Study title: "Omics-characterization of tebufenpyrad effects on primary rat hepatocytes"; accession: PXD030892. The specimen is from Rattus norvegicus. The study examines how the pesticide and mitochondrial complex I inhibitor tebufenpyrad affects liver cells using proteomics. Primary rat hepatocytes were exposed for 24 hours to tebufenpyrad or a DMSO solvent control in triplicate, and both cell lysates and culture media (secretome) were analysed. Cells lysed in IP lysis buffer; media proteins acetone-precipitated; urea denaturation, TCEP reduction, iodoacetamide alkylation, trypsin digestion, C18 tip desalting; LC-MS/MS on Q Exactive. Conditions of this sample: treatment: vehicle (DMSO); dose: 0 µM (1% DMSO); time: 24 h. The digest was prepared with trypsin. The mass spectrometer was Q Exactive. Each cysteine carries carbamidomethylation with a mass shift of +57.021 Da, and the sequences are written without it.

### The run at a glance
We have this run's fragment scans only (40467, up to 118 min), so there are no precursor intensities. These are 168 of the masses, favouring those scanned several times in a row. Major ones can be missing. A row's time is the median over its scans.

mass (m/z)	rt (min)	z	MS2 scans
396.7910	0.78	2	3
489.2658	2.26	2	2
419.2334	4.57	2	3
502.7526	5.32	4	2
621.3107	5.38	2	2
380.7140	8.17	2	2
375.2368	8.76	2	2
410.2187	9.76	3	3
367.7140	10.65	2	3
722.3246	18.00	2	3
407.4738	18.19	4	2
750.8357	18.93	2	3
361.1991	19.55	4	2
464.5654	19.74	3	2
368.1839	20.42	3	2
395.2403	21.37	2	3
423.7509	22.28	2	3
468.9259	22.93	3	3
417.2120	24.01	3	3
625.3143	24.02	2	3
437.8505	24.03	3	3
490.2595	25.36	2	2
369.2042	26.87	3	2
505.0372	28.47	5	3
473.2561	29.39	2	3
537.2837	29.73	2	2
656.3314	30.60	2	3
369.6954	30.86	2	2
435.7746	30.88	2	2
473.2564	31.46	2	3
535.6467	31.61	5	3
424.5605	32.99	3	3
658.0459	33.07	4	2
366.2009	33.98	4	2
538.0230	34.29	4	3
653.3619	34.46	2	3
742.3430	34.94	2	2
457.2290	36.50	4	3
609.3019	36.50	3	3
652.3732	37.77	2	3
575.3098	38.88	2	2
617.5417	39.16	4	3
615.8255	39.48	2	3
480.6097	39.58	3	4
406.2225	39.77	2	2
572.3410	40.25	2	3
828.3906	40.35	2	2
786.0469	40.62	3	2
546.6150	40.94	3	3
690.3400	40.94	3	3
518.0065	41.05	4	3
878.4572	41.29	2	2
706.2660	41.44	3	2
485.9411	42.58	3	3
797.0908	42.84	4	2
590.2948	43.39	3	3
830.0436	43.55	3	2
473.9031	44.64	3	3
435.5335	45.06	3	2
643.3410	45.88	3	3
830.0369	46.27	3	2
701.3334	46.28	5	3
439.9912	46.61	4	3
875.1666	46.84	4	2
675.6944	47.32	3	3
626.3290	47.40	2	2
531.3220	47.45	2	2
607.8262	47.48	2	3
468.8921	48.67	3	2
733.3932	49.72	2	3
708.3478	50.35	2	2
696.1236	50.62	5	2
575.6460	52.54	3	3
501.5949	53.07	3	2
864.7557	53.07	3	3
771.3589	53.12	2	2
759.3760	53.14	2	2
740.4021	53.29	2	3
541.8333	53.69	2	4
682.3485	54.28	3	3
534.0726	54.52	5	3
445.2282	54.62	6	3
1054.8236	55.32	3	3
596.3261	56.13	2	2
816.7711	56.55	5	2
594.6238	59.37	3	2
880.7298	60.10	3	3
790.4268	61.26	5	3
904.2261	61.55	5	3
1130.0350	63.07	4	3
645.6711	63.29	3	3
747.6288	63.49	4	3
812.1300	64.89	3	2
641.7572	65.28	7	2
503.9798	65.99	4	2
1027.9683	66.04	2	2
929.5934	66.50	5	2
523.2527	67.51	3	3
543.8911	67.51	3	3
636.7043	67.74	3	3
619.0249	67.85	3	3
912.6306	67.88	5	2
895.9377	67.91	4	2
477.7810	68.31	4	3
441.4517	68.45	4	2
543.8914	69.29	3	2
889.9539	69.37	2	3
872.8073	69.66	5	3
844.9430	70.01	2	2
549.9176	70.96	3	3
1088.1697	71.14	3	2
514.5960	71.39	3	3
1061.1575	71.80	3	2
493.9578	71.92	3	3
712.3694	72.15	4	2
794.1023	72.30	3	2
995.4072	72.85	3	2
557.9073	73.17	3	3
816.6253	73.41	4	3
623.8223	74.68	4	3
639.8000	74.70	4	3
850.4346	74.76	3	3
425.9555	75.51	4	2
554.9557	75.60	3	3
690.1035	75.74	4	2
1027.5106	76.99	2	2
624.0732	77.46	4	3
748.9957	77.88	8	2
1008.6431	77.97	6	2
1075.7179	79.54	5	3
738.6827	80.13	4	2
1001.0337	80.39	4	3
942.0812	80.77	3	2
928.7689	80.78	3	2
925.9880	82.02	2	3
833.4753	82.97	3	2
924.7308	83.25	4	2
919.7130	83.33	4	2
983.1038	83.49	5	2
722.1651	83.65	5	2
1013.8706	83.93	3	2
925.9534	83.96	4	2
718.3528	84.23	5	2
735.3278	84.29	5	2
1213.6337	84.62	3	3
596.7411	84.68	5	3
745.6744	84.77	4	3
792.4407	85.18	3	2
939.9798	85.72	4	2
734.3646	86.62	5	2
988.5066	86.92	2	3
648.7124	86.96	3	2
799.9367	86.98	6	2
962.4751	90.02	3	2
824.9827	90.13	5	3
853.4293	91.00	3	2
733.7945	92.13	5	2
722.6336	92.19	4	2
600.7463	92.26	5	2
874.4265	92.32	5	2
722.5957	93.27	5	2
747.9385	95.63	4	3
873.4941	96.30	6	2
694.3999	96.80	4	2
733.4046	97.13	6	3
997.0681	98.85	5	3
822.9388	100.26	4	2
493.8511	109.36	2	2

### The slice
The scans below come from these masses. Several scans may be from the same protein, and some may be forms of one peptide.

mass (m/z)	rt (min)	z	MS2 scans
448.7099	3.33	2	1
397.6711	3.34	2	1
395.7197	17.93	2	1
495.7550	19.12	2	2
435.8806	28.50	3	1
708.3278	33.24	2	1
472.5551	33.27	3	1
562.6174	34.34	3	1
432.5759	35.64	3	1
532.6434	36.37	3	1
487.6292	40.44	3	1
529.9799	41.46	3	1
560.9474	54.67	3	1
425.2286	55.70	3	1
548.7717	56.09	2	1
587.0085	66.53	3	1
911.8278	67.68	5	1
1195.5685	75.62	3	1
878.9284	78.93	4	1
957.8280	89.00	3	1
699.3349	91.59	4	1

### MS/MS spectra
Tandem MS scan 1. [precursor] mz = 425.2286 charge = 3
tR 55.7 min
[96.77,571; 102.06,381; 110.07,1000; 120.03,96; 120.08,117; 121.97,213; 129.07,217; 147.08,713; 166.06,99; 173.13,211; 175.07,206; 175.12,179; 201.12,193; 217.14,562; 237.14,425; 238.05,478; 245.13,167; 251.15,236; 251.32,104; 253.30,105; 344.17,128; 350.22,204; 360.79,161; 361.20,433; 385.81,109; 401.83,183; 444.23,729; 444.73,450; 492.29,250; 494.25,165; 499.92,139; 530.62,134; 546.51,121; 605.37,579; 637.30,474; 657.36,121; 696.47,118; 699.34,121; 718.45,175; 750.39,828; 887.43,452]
Ion assignments: y1 +R at 175.12; y2 +W at 361.20; y5 +LFE at 750.39; y6^2+ +H at 444.23; b2 +SS at 175.07; y2-17 at 344.17; a2 at 147.08; imm(E) at 102.06; imm(H) at 110.07; imm(F) at 120.08
ID: SSIVHLFEWR
Match confidence: very high, 99%
Source protein: Alpha-amylase (Amy1, A0A8I5ZY75)

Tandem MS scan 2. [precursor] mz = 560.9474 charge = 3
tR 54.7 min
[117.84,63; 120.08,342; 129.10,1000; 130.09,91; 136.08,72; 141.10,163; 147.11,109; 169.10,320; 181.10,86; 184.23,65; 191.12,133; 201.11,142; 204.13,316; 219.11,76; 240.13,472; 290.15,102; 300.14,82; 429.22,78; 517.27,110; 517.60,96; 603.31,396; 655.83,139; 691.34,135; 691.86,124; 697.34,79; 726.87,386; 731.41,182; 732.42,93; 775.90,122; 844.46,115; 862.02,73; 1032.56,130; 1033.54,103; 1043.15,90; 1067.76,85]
Ion assignments: y1 +K at 147.11; y2 +G at 204.13; y6 at 603.31; y7 +K at 731.41; y10 +GML at 1032.56; y12^2+ +FM at 655.83; y13^2+ +A at 691.34; y14^2+ +A at 726.87; b3 +MPA at 300.14; y1-18 at 129.10; y1-17 at 130.09; a2 at 201.11; internal-PAA at 240.13; internal-AAF at 290.15; imm(F) at 120.08
ID: MPAAFMGMLKGDNLGK
Match confidence: very high, 99%
Source protein: Prostaglandin reductase 1 (Ptgr1, P97584)

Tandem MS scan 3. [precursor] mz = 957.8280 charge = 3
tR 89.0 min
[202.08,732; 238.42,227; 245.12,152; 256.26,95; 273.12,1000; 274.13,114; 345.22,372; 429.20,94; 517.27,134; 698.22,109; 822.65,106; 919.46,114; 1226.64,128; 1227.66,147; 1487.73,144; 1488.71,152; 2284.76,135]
Ion assignments: y3 +GLR at 345.22; y5 +GN(+0.98) at 517.27; y9 at 919.46; y24^2+ at 1226.64; b2 +NS at 202.08; b3 +A at 273.12; a3 at 245.12
ID: NSAFPTGTIVVALLGWTSHSISDGN(+0.98)GLR
Match confidence: low, 60%
Source protein: Prostaglandin reductase 1 (Ptgr1, P97584), if the peptide is right

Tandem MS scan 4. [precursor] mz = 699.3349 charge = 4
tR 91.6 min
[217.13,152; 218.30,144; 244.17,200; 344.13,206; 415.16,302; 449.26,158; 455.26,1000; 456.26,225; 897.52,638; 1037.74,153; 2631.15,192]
Ion assignments: no assignments
ID: no peptide assigned

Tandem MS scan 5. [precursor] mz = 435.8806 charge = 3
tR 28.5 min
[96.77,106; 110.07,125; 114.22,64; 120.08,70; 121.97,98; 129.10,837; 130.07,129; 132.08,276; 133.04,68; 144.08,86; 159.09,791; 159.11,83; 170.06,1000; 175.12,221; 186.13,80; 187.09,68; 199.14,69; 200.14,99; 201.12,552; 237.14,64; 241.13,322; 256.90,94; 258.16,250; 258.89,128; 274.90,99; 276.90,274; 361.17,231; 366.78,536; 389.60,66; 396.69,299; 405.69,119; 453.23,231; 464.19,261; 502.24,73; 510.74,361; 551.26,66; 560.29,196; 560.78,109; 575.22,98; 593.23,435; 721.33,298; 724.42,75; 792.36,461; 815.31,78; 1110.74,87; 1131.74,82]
Ion assignments: y1 +R at 175.12; y3 +CE at 464.19; y4 +E at 593.23; y5 +K at 721.33; y5^2+ at 361.17; y6 +A at 792.36; y6^2+ at 396.69; y7^2+ +I at 453.23; y8^2+ +D at 510.74; y4-18 at 575.22; y8-17^2+ at 502.24; a2 at 258.16; imm(C(cam)) at 133.04; imm(W) at 159.09
ID: WVDIAKECER
Match confidence: very high, 99%
Source protein: Alpha-amylase (Amy1, A0A8I5ZY75)

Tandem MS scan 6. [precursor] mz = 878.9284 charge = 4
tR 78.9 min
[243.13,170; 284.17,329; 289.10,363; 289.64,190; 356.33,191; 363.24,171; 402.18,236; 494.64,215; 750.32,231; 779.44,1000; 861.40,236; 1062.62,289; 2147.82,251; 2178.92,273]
Ion assignments: y2 +HK at 284.17; y7 at 779.44; y10 +ALV at 1062.62; b2 +CQ at 289.10; b3 +I at 402.18
ID: CQIAGWGHMDENVSGYSNSLLEALVPLVADHK picked at isotope +2
Match confidence: low, 55%
Source protein: Hepatocyte growth factor activator serine protease (Hgfac, F7ELL4), if the peptide is right

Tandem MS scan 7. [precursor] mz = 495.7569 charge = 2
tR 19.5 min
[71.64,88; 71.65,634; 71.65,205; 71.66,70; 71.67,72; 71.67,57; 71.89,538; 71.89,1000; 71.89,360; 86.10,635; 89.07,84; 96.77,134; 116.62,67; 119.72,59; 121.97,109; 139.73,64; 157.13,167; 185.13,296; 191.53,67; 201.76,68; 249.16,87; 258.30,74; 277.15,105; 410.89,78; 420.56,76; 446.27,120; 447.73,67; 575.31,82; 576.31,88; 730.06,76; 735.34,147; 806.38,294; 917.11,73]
Ion assignments: y4 at 446.27; y5 +E at 575.31; y6 +C at 735.34; y7 +A at 806.38; b2 +LA at 185.13; a2 at 157.13; imm(L/I) at 86.10
ID: LAACESLAR
Match confidence: very high, 99%
Source protein: Hepatocyte growth factor activator serine protease (Hgfac, F7ELL4)

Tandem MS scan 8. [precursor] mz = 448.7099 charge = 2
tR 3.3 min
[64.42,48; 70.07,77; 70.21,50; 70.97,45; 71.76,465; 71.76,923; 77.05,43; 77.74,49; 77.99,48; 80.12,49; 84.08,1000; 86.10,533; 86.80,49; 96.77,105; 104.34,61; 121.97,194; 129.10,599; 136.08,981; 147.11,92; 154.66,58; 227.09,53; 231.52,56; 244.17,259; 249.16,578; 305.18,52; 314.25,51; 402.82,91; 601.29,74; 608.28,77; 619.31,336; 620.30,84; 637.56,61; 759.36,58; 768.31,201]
Ion assignments: y1 +K at 147.11; y2 +P at 244.17; y5 +FGC at 608.28; y6 +C at 768.31; y1-18 at 129.10; imm(P) at 70.07; imm(K-17) at 84.08
ID: KCFGCPK
Match confidence: high, 90%
Source protein: T-kininogen 2 (P08932)

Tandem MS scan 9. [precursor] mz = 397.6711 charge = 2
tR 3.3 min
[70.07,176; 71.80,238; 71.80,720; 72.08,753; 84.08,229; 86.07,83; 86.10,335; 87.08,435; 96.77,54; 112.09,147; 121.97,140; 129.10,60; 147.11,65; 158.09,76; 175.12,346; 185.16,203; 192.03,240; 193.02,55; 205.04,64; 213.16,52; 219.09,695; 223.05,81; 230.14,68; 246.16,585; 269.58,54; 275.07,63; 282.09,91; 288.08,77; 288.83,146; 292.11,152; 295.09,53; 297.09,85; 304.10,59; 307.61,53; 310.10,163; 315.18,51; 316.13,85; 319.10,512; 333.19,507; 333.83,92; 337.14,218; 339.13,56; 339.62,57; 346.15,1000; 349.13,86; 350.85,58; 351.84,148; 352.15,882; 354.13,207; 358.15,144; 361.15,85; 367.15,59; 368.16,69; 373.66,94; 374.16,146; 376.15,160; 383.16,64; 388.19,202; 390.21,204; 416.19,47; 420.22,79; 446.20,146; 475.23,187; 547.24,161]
Ion assignments: no assignments
ID: unidentified

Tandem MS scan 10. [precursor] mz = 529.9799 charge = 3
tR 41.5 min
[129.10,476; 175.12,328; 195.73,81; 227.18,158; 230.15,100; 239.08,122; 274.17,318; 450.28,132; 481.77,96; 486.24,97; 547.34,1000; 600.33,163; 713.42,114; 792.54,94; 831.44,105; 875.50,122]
Ion assignments: y1 +R at 175.12; y3 +FK at 450.28; y4 +P at 547.34; y4^2+ at 274.17; y7 +SQL at 875.50; b2 +KT at 230.15; b5 +QEI at 600.33; b6 +L at 713.42; internal-IL at 227.18
ID: KTQEILSQLPFKR
Match confidence: very high, 99%
Source protein: Glutaredoxin-1 (Glrx, Q9ESH6)

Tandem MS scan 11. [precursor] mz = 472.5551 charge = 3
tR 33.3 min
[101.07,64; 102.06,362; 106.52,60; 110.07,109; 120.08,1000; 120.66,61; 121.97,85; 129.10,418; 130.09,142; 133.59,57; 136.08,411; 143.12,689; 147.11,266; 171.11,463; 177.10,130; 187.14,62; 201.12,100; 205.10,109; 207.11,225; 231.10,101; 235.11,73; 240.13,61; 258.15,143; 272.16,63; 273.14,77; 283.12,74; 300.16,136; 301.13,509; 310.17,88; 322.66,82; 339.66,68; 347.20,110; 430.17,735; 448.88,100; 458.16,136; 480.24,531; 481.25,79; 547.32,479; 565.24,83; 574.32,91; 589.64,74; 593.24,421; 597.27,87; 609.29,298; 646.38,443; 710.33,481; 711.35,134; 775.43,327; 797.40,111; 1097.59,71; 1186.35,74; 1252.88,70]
Ion assignments: y1 +K at 147.11; y4 +GFE at 480.24; y5 +E at 609.29; y6 +T at 710.33; b2 +YH at 301.13; b3 +E at 430.17; b4 +Y at 593.24; y1-18 at 129.10; y1-17 at 130.09; y2-18 at 258.15; b2-18 at 283.12; a2 at 273.14; a4 at 565.24; internal-GF-28 at 177.10; internal-GF at 205.10; internal-TE at 231.10; imm(E) at 102.06; imm(H) at 110.07; imm(F) at 120.08; imm(Y) at 136.08
ID: YHEYITEGFEK
Match confidence: very high, 99%
Source protein: Prostaglandin reductase 1 (Ptgr1, P97584)

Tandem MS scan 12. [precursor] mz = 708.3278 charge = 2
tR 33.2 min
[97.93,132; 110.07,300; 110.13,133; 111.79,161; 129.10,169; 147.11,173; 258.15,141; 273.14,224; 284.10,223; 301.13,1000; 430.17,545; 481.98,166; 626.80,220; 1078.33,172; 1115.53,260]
Same neutral mass as scan 11, at another charge and at about the same time. The peaks in common include scan 11's b2, b3 and y1.
Ion assignments: y1 +K at 147.11; y9 at 1115.53; y10^2+ +H at 626.80; b2 +YH at 301.13; b3 +E at 430.17; y1-18 at 129.10; y2-18 at 258.15; a2 at 273.14; imm(H) at 110.07
ID: YHEYITEGFEK
Match confidence: high, 90%
Source protein: Prostaglandin reductase 1 (Ptgr1, P97584)

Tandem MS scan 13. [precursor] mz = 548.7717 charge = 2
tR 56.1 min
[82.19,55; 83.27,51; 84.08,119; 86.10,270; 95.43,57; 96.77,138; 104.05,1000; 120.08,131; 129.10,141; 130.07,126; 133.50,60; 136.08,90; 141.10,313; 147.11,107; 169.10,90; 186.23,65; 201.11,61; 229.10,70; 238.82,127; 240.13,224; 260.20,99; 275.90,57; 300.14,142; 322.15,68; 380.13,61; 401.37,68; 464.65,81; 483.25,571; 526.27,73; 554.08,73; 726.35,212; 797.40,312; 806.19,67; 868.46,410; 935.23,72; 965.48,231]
Ion assignments: y1 +K at 147.11; y2 +L at 260.20; y7 at 797.40; y9^2+ +PA at 483.25; b2 +MP at 229.10; b3 +A at 300.14; y1-18 at 129.10; a2 at 201.11; internal-PA-28 at 141.10; internal-PA at 169.10; internal-PAA at 240.13; imm(K-17) at 84.08; imm(L/I) at 86.10; imm(M) at 104.05; imm(F) at 120.08
ID: MPAAFMGMLK
Match confidence: very high, 99%
Source protein: Prostaglandin reductase 1 (Ptgr1, P97584)

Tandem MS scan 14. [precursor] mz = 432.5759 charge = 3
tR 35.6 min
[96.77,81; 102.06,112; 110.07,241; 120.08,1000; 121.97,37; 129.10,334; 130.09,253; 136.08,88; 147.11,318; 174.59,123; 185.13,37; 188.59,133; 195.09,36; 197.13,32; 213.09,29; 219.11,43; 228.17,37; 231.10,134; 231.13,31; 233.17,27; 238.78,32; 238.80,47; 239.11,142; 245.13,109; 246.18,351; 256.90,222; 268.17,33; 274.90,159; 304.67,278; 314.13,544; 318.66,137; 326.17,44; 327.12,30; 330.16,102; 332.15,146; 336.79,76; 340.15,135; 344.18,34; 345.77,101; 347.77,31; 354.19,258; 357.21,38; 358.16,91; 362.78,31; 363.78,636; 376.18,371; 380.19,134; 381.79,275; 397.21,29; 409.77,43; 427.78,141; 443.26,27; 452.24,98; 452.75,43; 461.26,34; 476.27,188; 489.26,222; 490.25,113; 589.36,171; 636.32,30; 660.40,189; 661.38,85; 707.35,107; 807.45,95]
Ion assignments: y1 +K at 147.11; y2 +V at 246.18; y4 +TE at 476.27; y5 +L at 589.36; y6 +A at 660.40; y7 +F at 807.45; b2 +HT at 239.11; b3 +H at 376.18; b3^2+ at 188.59; b4 +L at 489.26; b4^2+ at 245.13; b5 +F at 636.32; b5^2+ at 318.66; b6 +A at 707.35; b6^2+ at 354.19; y1-18 at 129.10; y1-17 at 130.09; y2-18 at 228.17; y3-18 at 357.21; b3-18 at 358.16; b8-18^2+ at 452.24; a4 at 461.26; internal-AL at 185.13; internal-TE-18 at 213.09; internal-FA at 219.11; internal-TE at 231.10; internal-TEV at 330.16; internal-LTE at 344.18; imm(E) at 102.06; imm(H) at 110.07; imm(F) at 120.08
ID: HTHLFALTEVK
Match confidence: very high, 99%
Source protein: T-kininogen 2 (P08932)

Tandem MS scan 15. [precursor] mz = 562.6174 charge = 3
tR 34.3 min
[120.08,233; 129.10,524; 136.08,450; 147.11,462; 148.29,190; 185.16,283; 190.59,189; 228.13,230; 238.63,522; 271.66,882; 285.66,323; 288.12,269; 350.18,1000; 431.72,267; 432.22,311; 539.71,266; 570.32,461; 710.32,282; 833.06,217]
Ion assignments: y1 +K at 147.11; y6 at 710.32; b4 at 570.32; b4^2+ at 285.66; b5^2+ +E at 350.18; b6^2+ +Y at 431.72; y1-18 at 129.10; internal-TEG at 288.12; imm(F) at 120.08; imm(Y) at 136.08; b6^2+ M+1 at 432.22
ID: IRYHEYITEGFEK picked at isotope +1
Match confidence: high, 90%
Source protein: Prostaglandin reductase 1 (Ptgr1, P97584)

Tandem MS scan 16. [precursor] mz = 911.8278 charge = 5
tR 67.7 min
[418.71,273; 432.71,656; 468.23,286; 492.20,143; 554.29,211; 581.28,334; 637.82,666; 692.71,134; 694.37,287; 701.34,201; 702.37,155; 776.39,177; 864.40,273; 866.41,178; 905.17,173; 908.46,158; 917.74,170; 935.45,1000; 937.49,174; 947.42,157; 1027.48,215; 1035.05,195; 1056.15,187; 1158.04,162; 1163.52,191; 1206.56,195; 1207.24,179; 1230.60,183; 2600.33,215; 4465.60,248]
Ion assignments: no assignments
ID: none found

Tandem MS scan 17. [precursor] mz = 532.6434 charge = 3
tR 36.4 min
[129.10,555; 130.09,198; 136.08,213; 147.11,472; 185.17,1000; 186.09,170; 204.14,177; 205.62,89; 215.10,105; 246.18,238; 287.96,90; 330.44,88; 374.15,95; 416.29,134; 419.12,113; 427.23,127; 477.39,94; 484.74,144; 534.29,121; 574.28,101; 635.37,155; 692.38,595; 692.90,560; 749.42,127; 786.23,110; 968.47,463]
Ion assignments: no assignments
ID: none found

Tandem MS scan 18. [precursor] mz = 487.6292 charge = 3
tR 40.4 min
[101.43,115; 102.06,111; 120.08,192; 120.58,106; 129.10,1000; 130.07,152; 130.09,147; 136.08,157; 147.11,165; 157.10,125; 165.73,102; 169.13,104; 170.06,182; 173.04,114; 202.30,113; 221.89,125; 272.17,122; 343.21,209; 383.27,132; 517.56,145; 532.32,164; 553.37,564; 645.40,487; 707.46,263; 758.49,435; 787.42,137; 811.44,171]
Ion assignments: y2 +PR at 272.17; y3 +A at 343.21; y8 at 811.44; b3 +RLL at 383.27; b5 +LG at 553.37; b7 +PG at 707.46
ID: RLLLGPGPSNLAPR
Match confidence: high, 90%
Source protein: Alanine--glyoxylate aminotransferase (Agxt, P09139)

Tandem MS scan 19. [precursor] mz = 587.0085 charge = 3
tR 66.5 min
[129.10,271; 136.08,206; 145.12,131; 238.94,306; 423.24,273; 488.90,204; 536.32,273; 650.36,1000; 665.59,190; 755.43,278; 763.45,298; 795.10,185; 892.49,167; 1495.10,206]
Ion assignments: y3 +FTR at 423.24; y4 +L at 536.32; y5 +N at 650.36; y6 +L at 763.45; b7 at 755.43
ID: LKGVLEDIQLNLFTR
Match confidence: high, 90%
Source protein: Bifunctional glutamate/proline--tRNA ligase (Eprs1, A0A8I6GJ92)

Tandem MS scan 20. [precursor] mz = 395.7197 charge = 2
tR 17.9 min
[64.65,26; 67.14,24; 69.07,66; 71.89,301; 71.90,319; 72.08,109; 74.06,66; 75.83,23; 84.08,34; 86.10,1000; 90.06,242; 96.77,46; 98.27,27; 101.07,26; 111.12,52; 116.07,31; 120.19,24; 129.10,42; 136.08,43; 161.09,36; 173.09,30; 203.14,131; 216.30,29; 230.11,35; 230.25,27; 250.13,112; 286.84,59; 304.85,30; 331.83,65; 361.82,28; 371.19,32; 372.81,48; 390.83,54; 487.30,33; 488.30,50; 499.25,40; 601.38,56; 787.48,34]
Ion assignments: b2 +AT at 173.09; b4 +PT at 371.19; y1-18 at 129.10; imm(T) at 74.06; imm(K-17) at 84.08
ID: ATPTTTAK
Match confidence: high, 85%
Source protein: Voltage-dependent L-type calcium channel subunit beta-4 (Cacnb4, D4A055)

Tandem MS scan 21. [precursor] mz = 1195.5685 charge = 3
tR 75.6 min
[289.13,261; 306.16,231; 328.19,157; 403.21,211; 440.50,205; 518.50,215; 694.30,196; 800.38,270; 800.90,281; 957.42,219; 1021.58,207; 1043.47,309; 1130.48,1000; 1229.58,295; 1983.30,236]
Ion assignments: y4 at 403.21; y9 at 1043.47; y10 +S at 1130.48; y11 +V at 1229.58; b6 at 694.30; b13^2+ at 800.38; a2 at 306.16; internal-VID at 328.19
ID: WFSEGSKPFIYQEVIDLGGEAVSSNEYFGNGR picked at isotope +2
Match confidence: low, 60%
Source protein: Alpha-amylase (Amy1, A0A8I5ZY75), if the peptide is right

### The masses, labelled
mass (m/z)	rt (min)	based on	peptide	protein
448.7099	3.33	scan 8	KCFGCPK	T-kininogen 2 (P08932)
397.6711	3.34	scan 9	not assigned	-
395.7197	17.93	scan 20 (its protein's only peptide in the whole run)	ATPTTTAK	Cacnb4 (rests on one peptide)
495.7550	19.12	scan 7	LAACESLAR	Hgfac
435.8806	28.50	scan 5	WVDIAKECER	Amy1
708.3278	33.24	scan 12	YHEYITEGFEK	Ptgr1
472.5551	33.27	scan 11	YHEYITEGFEK	Ptgr1
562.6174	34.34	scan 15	IRYHEYITEGFEK picked at isotope +1	Ptgr1
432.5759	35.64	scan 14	HTHLFALTEVK	T-kininogen 2 (P08932)
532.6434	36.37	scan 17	not assigned	-
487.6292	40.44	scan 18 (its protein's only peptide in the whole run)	RLLLGPGPSNLAPR	Agxt (rests on one peptide)
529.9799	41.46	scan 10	KTQEILSQLPFKR	Glrx
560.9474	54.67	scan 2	MPAAFMGMLKGDNLGK	Ptgr1
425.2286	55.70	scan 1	SSIVHLFEWR	Amy1
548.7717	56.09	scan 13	MPAAFMGMLK	Ptgr1
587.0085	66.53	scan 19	LKGVLEDIQLNLFTR	Eprs1
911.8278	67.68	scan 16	not assigned	-
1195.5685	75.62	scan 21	WFSEGSKPFIYQEVIDLGGEAVSSNEYFGNGR picked at isotope +2 (uncertain)	Amy1, if the peptide is right
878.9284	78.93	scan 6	CQIAGWGHMDENVSGYSNSLLEALVPLVADHK picked at isotope +2 (uncertain)	Hgfac, if the peptide is right
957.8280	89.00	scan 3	NSAFPTGTIVVALLGWTSHSISDGN(+0.98)GLR (uncertain)	Ptgr1, if the peptide is right
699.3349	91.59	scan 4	not assigned	-

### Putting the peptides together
- Scans 1 and 5: 2 peptides of Alpha-amylase (Amy1, A0A8I5ZY75). These scans cover residues 49-68 of its 534 residues. Scan 21 may belong here too.
- Scans 2, 11, 12, 13 and 15: 4 peptides of Prostaglandin reductase 1 (Ptgr1, P97584). These scans cover residues 296-324 of its 329 residues. Scan 3 may belong here too.
- Scans 8 and 14: 2 peptides of T-kininogen 2 (P08932). These scans cover residues 172-182 and 262-268 of its 430 residues.